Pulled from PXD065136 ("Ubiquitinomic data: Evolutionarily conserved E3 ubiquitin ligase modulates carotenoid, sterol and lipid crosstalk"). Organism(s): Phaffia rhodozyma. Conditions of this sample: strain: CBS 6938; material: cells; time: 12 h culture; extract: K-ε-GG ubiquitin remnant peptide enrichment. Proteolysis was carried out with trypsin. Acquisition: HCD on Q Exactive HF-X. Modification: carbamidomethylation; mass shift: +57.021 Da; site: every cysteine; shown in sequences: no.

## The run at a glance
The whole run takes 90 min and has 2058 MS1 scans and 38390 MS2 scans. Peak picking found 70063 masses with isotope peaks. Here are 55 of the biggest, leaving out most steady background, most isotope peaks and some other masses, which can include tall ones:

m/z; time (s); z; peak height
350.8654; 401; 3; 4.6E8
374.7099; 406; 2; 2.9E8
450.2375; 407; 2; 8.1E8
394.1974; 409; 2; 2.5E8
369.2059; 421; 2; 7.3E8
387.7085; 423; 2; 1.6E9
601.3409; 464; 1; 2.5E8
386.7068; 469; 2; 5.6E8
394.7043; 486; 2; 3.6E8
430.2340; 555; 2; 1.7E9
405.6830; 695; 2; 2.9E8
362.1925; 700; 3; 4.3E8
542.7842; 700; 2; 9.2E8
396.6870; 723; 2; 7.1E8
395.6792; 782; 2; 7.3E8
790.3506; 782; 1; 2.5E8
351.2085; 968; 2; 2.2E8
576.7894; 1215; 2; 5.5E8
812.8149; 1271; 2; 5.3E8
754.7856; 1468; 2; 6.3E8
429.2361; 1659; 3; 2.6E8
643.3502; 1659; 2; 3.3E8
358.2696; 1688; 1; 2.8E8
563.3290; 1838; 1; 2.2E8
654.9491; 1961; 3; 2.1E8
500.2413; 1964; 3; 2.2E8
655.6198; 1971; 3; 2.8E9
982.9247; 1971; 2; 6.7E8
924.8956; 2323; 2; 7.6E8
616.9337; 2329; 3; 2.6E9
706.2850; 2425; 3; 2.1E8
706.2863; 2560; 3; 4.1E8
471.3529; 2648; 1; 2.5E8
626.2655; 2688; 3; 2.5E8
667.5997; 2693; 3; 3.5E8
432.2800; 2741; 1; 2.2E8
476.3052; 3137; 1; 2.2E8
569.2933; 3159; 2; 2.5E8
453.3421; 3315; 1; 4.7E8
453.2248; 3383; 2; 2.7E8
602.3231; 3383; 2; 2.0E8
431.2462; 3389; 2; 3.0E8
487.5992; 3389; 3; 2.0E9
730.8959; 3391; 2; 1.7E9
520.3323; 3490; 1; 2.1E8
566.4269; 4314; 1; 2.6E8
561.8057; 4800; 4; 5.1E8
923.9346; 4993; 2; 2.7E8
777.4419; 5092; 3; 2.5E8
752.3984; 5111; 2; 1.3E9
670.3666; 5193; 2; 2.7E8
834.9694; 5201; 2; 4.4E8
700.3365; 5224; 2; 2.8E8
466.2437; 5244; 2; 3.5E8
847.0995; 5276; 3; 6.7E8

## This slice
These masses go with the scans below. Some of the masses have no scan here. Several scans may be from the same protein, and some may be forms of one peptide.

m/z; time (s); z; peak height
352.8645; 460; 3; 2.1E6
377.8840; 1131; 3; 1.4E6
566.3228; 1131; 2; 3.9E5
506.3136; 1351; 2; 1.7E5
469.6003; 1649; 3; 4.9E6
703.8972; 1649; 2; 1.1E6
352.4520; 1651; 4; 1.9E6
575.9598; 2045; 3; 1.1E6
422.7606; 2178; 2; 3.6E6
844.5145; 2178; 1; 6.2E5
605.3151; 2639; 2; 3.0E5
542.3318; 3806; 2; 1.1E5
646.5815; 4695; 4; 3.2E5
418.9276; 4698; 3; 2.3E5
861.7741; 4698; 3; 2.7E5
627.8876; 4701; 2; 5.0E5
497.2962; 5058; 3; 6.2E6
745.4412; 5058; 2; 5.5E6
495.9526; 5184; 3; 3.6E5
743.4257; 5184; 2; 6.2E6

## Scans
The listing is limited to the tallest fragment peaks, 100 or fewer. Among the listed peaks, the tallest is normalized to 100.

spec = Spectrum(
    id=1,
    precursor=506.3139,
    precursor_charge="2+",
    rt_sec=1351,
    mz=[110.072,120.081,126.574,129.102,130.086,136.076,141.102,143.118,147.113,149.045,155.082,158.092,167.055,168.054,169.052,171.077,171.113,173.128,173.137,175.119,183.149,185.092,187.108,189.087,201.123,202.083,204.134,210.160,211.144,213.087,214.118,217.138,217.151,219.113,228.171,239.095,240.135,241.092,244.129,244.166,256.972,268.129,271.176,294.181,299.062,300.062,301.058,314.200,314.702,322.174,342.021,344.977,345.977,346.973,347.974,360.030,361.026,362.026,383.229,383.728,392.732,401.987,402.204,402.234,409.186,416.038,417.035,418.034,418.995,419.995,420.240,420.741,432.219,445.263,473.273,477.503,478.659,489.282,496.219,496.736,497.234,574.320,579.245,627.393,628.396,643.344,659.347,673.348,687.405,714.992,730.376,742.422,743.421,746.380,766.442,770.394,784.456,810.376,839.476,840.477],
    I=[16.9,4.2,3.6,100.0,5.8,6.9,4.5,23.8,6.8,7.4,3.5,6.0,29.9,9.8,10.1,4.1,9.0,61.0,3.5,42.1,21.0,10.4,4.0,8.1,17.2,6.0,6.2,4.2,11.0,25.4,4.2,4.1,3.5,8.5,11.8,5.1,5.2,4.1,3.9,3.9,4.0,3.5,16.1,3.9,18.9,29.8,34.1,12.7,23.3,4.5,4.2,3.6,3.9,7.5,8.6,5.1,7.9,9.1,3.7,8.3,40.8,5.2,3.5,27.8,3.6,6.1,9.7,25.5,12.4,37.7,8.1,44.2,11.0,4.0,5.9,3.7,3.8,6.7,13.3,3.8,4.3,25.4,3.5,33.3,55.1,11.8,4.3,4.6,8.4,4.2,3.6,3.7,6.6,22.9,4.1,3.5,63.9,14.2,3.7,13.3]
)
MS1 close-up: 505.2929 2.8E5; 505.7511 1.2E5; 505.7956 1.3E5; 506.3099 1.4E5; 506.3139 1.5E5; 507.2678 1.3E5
Marked peaks: 147.113 = y1 +K, 204.134 = y2 +G, 402.234 = y4 +PT, 473.273 = y5 +A, 574.320 = y6 +T, 687.405 = y7 +L, 784.456 = y8 +P, 392.732 = y8²⁺, 228.171 = b2 +KV, 129.102 = y1-H2O, 130.086 = y1-NH3, 187.108 = y2-NH3, 766.442 = y8-H2O, 383.728 = y8-H2O²⁺, 210.160 = b2-H2O, 211.144 = b2-NH3
Ranking:
#1 KVPLTAPTGK - 0.99
Source protein: Puf family RNA-binding protein (A0A0F7SER2, Phaffia rhodozyma)

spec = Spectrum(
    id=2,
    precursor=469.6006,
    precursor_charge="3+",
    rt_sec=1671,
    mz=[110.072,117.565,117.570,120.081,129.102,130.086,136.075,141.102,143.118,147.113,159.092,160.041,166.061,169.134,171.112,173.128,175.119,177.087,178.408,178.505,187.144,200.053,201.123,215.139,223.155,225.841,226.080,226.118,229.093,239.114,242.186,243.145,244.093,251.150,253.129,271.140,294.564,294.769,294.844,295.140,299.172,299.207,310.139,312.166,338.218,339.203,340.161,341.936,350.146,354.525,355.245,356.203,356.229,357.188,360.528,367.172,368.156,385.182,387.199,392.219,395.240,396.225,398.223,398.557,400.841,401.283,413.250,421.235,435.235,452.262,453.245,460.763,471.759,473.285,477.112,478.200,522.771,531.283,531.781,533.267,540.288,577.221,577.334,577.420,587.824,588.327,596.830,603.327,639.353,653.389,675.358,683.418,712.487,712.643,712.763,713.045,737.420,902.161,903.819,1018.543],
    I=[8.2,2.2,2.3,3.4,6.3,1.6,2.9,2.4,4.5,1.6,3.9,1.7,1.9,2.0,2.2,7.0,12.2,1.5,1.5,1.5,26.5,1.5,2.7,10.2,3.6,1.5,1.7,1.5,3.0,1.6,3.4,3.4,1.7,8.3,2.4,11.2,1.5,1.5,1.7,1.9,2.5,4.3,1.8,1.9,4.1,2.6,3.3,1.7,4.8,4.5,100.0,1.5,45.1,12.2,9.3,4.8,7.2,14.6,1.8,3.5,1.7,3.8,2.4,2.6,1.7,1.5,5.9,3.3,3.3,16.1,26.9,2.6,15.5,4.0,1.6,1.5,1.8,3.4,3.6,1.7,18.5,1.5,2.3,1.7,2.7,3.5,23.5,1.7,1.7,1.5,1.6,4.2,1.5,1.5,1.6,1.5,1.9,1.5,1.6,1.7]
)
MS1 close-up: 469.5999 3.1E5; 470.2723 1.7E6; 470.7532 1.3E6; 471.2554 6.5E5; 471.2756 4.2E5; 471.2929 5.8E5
Marked peaks: 175.119 = y1 +R, 387.199 = y3 +PD, 421.235 = y7²⁺, 471.759 = y8²⁺ +T, 540.288 = y9²⁺ +H, 360.528 = y9³⁺, 596.830 = y10²⁺ +I, 398.223 = y10³⁺, 215.139 = b2 +TI, 639.353 = y5-NH3, 531.283 = y9-H2O²⁺, 587.824 = y10-H2O²⁺, 187.144 = a2, 299.172 = int GQI, 110.072 = imm(H), 398.557 = y10³⁺+i, 531.781 = y9-H2O²⁺+i, 588.327 = y10-H2O²⁺+i
Ranking:
#1 TIIHTGQIRPDR - 0.90
Source protein: thymidylate synthase (A0A0F7SIL4, Phaffia rhodozyma)

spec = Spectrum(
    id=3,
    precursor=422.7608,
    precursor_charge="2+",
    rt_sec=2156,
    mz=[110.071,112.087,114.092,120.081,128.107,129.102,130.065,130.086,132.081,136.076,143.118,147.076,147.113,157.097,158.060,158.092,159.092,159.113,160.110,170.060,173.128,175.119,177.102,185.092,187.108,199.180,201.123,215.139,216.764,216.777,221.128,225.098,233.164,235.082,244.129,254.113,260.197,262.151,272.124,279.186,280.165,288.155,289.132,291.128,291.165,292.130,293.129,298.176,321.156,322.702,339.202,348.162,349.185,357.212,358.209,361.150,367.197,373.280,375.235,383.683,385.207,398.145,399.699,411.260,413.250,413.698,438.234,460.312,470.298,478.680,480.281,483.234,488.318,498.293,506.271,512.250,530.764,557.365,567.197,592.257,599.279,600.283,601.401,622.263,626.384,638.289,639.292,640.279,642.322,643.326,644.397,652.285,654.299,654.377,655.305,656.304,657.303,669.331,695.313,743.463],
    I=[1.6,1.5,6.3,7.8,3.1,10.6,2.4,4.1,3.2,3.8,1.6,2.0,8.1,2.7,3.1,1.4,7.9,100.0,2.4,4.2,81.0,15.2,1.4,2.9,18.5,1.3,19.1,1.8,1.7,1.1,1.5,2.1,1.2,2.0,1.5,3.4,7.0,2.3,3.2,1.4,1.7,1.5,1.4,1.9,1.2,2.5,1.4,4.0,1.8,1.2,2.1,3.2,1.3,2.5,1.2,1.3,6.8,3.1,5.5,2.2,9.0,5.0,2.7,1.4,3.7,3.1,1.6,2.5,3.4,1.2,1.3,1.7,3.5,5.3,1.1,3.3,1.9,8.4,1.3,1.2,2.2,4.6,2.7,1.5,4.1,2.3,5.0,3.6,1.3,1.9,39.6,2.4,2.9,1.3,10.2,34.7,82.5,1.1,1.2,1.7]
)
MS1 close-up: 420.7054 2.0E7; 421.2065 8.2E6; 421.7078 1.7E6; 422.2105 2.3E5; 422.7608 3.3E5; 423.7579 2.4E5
Marked peaks: 147.113 = y1 +K, 260.197 = y2 +I, 373.280 = y3 +L, 460.312 = y4 +S, 557.365 = y5 +P, 279.186 = y5²⁺, 644.397 = y6 +S, 322.702 = y6²⁺, 743.463 = y7 +V, 201.123 = b2 +TV, 288.155 = b3 +S, 385.207 = b4 +P, 129.102 = y1-H2O, 130.086 = y1-NH3, 626.384 = y6-H2O, 367.197 = b4-H2O, 173.128 = a2, 357.212 = a4, 254.113 = int SPS-H2O, 272.124 = int SPS, 280.165 = int PSL-H2O, 298.176 = int PSL, 411.260 = int PSLI
Ranking:
#1 TVSPSLIK - 0.99
Source protein: Puf family RNA-binding protein (A0A0F7SER2, Phaffia rhodozyma)

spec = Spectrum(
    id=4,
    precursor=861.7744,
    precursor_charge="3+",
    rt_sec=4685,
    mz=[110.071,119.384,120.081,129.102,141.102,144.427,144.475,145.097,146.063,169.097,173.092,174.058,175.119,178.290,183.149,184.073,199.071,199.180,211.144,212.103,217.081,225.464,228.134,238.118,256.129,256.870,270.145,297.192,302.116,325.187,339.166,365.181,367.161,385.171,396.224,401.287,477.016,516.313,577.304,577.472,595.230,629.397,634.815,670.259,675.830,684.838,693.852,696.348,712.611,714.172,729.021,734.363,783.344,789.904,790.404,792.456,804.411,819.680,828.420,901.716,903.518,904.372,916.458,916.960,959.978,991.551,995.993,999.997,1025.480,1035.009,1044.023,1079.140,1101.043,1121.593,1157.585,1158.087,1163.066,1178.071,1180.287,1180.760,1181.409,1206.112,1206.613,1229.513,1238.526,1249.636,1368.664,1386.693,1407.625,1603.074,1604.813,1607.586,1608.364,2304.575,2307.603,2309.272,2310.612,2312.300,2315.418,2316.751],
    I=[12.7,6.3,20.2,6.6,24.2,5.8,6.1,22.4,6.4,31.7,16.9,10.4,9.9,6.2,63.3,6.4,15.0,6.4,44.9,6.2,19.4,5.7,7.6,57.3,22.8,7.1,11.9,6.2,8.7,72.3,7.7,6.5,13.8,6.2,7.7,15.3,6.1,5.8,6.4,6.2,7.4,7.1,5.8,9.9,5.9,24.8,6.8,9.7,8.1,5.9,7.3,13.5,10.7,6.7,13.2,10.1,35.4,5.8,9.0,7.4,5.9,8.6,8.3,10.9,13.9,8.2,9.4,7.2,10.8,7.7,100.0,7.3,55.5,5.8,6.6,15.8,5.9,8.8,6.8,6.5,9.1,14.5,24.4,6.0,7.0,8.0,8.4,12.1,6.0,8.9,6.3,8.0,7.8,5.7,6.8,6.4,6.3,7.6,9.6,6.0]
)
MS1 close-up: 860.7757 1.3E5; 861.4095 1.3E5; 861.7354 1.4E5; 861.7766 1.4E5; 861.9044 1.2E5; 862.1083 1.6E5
Marked peaks: 175.119 = y1 +R, 401.287 = y3 +LI, 516.313 = y4 +D, 629.397 = y5 +L, 792.456 = y6 +Y, 991.551 = y8 +AQ, 1249.636 = y10 +EE, 1386.693 = y11 +H, 693.852 = y11²⁺, 916.458 = y15²⁺, 959.978 = y16²⁺ +S, 1044.023 = y18²⁺ +PA, 1101.043 = y19²⁺ +N, 1157.585 = y20²⁺ +I, 1206.112 = y21²⁺ +P, 804.411 = y21³⁺, 173.092 = b2 +TA, 270.145 = b3 +P, 1035.009 = y18-H2O²⁺, 145.097 = a2, 238.118 = int PAS-H2O, 256.129 = int PAS, 325.187 = int PIN, 396.224 = int APIN, 110.071 = imm(H), 916.960 = y15²⁺+i, 1158.087 = y20²⁺+i, 1206.613 = y21²⁺+i
Ranking:
#1 TAPINPASSTEKHEEAQYLDLIR - 0.99
Source protein: thymidylate synthase (A0A0F7SIL4, Phaffia rhodozyma)

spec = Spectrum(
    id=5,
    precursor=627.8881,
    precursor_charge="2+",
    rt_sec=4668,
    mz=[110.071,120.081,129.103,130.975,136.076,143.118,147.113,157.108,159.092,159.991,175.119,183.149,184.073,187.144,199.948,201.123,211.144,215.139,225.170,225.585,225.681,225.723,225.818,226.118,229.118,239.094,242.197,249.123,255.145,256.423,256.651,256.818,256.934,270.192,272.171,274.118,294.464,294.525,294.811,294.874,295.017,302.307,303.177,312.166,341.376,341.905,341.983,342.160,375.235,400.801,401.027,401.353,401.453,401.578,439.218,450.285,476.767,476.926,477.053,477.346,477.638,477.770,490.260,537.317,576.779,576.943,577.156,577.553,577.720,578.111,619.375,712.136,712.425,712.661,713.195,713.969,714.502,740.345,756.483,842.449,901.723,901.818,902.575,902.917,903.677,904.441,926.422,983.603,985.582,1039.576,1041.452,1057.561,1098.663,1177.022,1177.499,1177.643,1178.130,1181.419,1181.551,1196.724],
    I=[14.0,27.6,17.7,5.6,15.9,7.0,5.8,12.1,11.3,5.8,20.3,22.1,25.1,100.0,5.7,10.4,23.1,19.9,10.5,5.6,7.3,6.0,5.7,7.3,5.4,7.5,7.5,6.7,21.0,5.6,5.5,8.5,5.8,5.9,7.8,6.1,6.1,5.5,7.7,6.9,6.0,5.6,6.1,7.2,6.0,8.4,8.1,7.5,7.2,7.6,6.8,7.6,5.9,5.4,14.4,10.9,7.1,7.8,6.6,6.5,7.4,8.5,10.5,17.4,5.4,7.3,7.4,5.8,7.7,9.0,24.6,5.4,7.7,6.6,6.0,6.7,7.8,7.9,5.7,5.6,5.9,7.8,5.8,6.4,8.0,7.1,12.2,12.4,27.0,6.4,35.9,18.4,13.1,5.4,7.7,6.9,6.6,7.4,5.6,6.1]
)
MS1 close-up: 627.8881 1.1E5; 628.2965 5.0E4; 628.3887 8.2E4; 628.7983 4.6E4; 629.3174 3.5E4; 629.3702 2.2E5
Marked peaks: 175.119 = y1 +R, 272.171 = y2 +P, 985.582 = y8, 1098.663 = y9 +I, 270.192 = b2 +RI, 756.483 = b6, 983.603 = b8 +LN, 157.108 = y1-H2O, 255.145 = y2-NH3, 242.197 = a2, 619.375 = prec-NH3²⁺, 136.076 = imm(Y)
Ranking:
#1 RIPLYLLNPR - 0.99
Source protein: Puf family RNA-binding protein (A0A0F7SER2, Phaffia rhodozyma)

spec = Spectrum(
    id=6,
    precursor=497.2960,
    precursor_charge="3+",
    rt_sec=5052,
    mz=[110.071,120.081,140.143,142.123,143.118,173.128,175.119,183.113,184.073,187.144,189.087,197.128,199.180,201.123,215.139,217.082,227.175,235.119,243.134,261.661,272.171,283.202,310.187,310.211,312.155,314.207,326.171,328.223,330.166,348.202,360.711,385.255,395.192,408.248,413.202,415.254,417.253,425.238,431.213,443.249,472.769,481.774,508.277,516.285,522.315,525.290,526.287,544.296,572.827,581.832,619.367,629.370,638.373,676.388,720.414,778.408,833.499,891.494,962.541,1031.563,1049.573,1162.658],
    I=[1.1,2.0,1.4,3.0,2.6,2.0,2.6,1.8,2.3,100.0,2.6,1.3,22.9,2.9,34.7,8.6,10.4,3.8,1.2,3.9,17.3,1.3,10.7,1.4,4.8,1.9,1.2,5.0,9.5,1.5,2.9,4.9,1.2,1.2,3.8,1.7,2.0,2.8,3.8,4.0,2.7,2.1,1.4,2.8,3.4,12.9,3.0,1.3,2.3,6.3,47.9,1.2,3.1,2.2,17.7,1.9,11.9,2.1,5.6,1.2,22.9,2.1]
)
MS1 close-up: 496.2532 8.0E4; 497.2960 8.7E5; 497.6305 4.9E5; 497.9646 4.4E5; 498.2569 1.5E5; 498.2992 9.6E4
Marked peaks: 175.119 = y1 +R, 272.171 = y2 +P, 385.255 = y3 +I, 522.315 = y4 +H, 261.661 = y4²⁺, 619.367 = y5 +P, 310.187 = y5²⁺, 720.414 = y6 +T, 360.711 = y6²⁺, 833.499 = y7 +L, 417.253 = y7²⁺, 962.541 = y8 +E, 481.774 = y8²⁺, 1049.573 = y9 +S, 525.290 = y9²⁺, 1162.658 = y10 +L, 581.832 = y10²⁺, 638.373 = y11²⁺ +I, 215.139 = b2 +TI, 328.223 = b3 +I, 408.248 = y7-H2O²⁺, 472.769 = y8-H2O²⁺, 1031.563 = y9-H2O, 516.285 = y9-H2O²⁺, 572.827 = y10-H2O²⁺, 629.370 = y11-H2O²⁺, 197.128 = b2-H2O, 310.211 = b3-H2O, 187.144 = a2, 173.128 = int LS-CO, 183.113 = int LS-H2O, 189.087 = int SE-CO, 199.180 = int II-CO, 201.123 = int LS, 217.082 = int SE, 227.175 = int II, 235.119 = int PH, 243.134 = int EL, 312.155 = int LSE-H2O, 314.207 = int ILS, 330.166 = int LSE, 348.202 = int PHI, 431.213 = int SELT, 443.249 = int ILSE, 110.071 = imm(H)
Ranking:
#1 TIILSELTPHIPR - 0.99
Source protein: Puf family RNA-binding protein (A0A0F7SER2, Phaffia rhodozyma)

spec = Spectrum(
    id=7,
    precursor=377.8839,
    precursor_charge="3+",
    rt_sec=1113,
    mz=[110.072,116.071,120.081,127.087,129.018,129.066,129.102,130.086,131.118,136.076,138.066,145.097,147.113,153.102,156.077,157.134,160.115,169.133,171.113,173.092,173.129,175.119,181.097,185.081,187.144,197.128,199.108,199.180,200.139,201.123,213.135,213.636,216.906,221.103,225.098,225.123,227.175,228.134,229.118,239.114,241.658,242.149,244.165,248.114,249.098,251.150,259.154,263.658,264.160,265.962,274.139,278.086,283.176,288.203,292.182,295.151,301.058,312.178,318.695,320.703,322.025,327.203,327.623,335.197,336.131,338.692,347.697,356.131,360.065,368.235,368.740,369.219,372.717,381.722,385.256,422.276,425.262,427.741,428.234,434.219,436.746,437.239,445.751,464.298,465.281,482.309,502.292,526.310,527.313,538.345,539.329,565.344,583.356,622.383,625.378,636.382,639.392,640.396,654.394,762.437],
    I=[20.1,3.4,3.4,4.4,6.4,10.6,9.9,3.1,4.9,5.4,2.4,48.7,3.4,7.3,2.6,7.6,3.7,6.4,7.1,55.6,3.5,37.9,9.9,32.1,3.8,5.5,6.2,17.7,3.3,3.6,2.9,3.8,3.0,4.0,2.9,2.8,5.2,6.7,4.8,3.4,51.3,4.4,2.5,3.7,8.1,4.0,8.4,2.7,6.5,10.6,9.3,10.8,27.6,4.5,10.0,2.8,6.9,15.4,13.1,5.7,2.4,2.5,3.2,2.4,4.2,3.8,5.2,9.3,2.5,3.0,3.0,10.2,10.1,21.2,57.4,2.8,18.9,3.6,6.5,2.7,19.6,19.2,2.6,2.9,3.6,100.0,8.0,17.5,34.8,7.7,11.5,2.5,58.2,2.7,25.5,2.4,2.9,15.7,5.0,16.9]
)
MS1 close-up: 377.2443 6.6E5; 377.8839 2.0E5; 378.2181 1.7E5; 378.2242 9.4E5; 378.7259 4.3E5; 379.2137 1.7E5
Marked peaks: 175.119 = y1 +R, 312.178 = y2 +H, 425.262 = y3 +I, 213.135 = y3²⁺, 538.345 = y4 +I, 625.378 = y5 +S, 762.437 = y6 +H, 381.722 = y6²⁺, 445.751 = y7²⁺ +Q, 502.292 = y8²⁺ +I, 335.197 = y8³⁺, 129.066 = b2 +GA, 242.149 = b3 +I, 295.151 = y2-NH3, 372.717 = y6-H2O²⁺, 436.746 = y7-H2O²⁺, 437.239 = y7-NH3²⁺, 110.072 = imm(H)
Ranking:
#1 GAIQHSIIHR - 0.99
Source protein: Puf family RNA-binding protein (A0A0F7SER2, Phaffia rhodozyma)
Looks chimeric with: TATPPLR, 2+, precursor 378.22. Ions: 173.092 = b2, 274.139 = b3, 288.203 = y2, 385.256 = y3, 482.309 = y4, 583.356 = y5, 654.394 = y6

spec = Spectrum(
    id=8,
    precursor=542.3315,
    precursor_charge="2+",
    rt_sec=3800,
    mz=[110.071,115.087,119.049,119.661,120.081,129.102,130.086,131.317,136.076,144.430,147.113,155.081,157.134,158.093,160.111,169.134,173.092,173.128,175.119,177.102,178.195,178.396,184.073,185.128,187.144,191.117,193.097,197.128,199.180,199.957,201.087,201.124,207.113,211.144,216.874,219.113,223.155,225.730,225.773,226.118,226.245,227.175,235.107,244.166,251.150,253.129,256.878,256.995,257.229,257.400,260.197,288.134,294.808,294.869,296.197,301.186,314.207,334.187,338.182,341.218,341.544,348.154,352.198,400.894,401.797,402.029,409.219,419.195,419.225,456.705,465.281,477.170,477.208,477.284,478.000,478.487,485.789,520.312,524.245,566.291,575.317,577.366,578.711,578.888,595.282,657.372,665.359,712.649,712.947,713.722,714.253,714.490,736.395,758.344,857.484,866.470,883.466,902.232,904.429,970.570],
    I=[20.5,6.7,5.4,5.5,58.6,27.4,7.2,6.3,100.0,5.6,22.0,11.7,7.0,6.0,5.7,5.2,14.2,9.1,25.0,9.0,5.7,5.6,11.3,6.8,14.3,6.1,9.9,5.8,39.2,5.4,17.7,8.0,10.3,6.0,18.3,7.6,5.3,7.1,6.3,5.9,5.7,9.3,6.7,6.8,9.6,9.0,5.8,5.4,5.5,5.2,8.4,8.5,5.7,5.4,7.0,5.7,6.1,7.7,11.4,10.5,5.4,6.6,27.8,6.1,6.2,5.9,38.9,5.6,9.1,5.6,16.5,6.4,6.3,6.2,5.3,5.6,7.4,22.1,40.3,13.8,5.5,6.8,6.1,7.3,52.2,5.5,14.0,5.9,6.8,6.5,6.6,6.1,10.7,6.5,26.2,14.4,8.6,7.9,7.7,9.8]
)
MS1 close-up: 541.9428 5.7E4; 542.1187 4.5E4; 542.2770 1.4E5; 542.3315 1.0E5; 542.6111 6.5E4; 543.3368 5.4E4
Marked peaks: 147.113 = y1 +K, 260.197 = y2 +L, 520.312 = y4 +PY, 657.372 = y5 +H, 857.484 = y7 +SL, 970.570 = y8 +L, 485.789 = y8²⁺, 227.175 = b2 +IL, 314.207 = b3 +S, 129.102 = y1-H2O, 130.086 = y1-NH3, 296.197 = b3-H2O, 199.180 = a2, 338.182 = int SLH, 110.071 = imm(H), 136.076 = imm(Y)
Ranking:
#1 ILSLHPYLK - 0.99
Source protein: Diphthine--ammonia ligase (A0A0F7SR69, Phaffia rhodozyma)

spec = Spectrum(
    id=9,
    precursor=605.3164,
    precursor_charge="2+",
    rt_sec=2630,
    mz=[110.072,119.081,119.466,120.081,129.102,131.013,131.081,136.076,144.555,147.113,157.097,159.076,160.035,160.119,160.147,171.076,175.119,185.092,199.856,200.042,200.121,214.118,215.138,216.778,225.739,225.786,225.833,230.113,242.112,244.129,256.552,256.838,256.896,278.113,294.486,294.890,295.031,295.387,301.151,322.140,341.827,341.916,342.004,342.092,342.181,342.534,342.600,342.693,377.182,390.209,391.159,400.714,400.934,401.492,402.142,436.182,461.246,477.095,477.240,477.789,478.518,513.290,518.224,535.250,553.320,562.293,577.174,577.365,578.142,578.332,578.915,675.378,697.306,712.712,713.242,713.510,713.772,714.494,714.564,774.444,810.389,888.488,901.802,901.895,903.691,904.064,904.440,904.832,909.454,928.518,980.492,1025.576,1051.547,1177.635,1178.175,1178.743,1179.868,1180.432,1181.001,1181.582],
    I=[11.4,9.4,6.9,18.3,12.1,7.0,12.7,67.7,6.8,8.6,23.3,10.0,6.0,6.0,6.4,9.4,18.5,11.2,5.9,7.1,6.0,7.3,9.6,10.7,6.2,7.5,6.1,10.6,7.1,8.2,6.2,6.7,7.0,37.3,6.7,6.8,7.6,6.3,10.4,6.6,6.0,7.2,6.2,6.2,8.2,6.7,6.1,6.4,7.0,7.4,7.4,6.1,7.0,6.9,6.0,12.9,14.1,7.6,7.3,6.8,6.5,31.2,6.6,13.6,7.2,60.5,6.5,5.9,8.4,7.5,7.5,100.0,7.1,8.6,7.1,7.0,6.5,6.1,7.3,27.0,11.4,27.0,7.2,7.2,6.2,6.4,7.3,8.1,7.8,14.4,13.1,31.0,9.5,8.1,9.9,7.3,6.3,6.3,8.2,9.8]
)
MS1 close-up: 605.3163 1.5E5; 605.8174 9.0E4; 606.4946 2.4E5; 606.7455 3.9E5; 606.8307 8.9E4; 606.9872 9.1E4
Marked peaks: 175.119 = y1 +R, 390.209 = y3 +TN, 461.246 = y4 +A, 562.293 = y5 +T, 675.378 = y6 +I, 774.444 = y7 +V, 888.488 = y8 +N, 1051.547 = y9 +Y, 159.076 = b2 +SA, 322.140 = b3 +Y, 436.182 = b4 +N, 535.250 = b5 +V, 518.224 = b5-NH3, 904.440 = b9-NH3, 131.081 = a2, 377.182 = int YNV, 136.076 = imm(Y)
Ranking:
#1 SAYNVITATNR - 0.99
Source protein: Pkinase-domain-containing protein (A0A0F7SPB7, Phaffia rhodozyma)

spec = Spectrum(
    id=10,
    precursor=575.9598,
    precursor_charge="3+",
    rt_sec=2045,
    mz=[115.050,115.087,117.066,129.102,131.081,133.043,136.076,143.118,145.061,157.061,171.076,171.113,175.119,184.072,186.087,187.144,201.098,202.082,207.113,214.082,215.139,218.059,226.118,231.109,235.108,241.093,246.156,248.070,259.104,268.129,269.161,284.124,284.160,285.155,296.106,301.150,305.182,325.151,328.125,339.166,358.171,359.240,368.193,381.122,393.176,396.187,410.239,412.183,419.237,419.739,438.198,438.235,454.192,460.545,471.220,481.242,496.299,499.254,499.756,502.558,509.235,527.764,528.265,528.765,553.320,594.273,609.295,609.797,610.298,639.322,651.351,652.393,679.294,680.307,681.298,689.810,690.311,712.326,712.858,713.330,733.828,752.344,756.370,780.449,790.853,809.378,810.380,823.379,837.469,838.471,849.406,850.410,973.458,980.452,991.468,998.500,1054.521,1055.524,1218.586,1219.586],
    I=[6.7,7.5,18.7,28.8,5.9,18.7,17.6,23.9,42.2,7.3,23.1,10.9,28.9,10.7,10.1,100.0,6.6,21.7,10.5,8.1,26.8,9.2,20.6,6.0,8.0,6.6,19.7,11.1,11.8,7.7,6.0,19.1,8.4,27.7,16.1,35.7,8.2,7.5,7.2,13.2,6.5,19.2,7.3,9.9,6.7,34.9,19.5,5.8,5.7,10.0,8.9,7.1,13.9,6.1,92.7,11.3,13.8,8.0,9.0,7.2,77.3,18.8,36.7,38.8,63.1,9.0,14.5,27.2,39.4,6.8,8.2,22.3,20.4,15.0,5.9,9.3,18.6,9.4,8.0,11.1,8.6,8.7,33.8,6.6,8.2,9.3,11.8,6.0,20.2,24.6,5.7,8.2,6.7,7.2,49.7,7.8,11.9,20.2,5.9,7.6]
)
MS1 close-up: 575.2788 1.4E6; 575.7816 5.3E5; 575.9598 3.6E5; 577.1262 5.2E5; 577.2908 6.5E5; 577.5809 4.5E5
Marked peaks: none made
Ranking: none found

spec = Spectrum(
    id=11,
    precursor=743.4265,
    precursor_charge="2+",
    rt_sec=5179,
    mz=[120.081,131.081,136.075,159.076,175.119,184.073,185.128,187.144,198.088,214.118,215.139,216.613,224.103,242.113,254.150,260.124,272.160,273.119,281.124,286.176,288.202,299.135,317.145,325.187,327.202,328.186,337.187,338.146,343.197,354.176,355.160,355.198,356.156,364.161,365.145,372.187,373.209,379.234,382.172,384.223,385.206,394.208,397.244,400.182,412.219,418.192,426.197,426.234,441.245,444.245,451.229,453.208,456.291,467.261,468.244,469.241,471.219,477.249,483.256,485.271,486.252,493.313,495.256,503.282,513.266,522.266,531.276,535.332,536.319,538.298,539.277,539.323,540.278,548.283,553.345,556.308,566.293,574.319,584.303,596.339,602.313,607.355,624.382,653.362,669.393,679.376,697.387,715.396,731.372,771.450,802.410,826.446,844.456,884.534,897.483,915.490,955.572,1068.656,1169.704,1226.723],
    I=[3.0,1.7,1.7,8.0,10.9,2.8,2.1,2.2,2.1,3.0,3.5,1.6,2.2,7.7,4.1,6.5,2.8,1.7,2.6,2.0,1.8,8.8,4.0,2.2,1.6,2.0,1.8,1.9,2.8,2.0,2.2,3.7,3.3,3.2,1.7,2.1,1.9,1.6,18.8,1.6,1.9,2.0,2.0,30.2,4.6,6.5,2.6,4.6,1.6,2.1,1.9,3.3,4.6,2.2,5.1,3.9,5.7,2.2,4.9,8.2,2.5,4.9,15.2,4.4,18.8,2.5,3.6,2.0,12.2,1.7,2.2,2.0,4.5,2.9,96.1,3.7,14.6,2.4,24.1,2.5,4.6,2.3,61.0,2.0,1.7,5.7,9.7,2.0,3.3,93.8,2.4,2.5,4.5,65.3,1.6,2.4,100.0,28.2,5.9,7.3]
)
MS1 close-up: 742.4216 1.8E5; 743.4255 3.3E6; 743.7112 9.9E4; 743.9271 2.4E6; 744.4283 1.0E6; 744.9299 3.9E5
Marked peaks: 175.119 = y1 +R, 288.202 = y2 +L, 456.291 = y4 +PA, 553.345 = y5 +P, 624.382 = y6 +A, 771.450 = y7 +F, 884.534 = y8 +L, 955.572 = y9 +A, 1068.656 = y10 +I, 1169.704 = y11 +T, 1226.723 = y12 +G, 159.076 = b2 +TG, 260.124 = b3 +T, 317.145 = b4 +G, 418.192 = b5 +T, 531.276 = b6 +I, 602.313 = b7 +A, 715.396 = b8 +L, 536.319 = y5-NH3, 607.355 = y6-NH3, 242.113 = b3-H2O, 299.135 = b4-H2O, 400.182 = b5-H2O, 513.266 = b6-H2O, 584.303 = b7-H2O, 697.387 = b8-H2O, 844.456 = b9-H2O, 915.490 = b10-H2O, 131.081 = a2, 503.282 = a6, 574.319 = a7, 185.128 = int IA, 187.144 = int TI-CO, 215.139 = int TI, 254.150 = int GTI-H2O, 272.160 = int GTI, 286.176 = int TIA, 337.187 = int APPA, 343.197 = int GTIA, 373.209 = int TGTI, 379.234 = int PPAL, 120.081 = imm(F)
Ranking:
#1 TGTGTIALFAPPALR - 0.99
Source protein: thymidylate synthase (A0A0F7SIL4, Phaffia rhodozyma)

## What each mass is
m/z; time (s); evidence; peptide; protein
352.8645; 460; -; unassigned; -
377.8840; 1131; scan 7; GAIQHSIIHR; Puf family RNA-binding protein (A0A0F7SER2)
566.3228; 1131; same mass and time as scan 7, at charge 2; GAIQHSIIHR; Puf family RNA-binding protein (A0A0F7SER2)
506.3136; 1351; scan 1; KVPLTAPTGK; Puf family RNA-binding protein (A0A0F7SER2)
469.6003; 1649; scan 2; TIIHTGQIRPDR; thymidylate synthase (A0A0F7SIL4)
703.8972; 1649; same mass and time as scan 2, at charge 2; TIIHTGQIRPDR; thymidylate synthase (A0A0F7SIL4)
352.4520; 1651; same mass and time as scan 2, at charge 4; TIIHTGQIRPDR; thymidylate synthase (A0A0F7SIL4)
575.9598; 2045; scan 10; unassigned; -
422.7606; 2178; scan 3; TVSPSLIK; Puf family RNA-binding protein (A0A0F7SER2)
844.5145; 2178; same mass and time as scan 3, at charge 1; TVSPSLIK; Puf family RNA-binding protein (A0A0F7SER2)
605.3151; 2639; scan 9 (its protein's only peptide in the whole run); SAYNVITATNR; Pkinase-domain-containing protein (A0A0F7SPB7) (rests on one peptide)
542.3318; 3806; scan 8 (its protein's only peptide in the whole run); ILSLHPYLK; Diphthine--ammonia ligase (A0A0F7SR69) (rests on one peptide)
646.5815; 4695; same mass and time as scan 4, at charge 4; TAPINPASSTEKHEEAQYLDLIR; thymidylate synthase (A0A0F7SIL4)
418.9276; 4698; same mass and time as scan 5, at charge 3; RIPLYLLNPR; Puf family RNA-binding protein (A0A0F7SER2)
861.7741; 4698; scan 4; TAPINPASSTEKHEEAQYLDLIR; thymidylate synthase (A0A0F7SIL4)
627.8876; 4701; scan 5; RIPLYLLNPR; Puf family RNA-binding protein (A0A0F7SER2)
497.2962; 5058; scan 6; TIILSELTPHIPR; Puf family RNA-binding protein (A0A0F7SER2)
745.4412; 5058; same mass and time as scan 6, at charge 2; TIILSELTPHIPR; Puf family RNA-binding protein (A0A0F7SER2)
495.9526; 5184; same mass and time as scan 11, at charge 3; TGTGTIALFAPPALR; thymidylate synthase (A0A0F7SIL4)
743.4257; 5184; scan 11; TGTGTIALFAPPALR; thymidylate synthase (A0A0F7SIL4)

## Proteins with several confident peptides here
- Scans 1, 3, 5, 6 and 7: 5 peptides of Puf family RNA-binding protein (A0A0F7SER2, Phaffia rhodozyma). These scans cover residues 41-50, 237-249, 330-339, 452-461 and 499-506 of its 633 residues.
- Scans 2, 4 and 11: 3 peptides of thymidylate synthase (A0A0F7SIL4, Phaffia rhodozyma). These scans cover residues 2-51 of its 314 residues.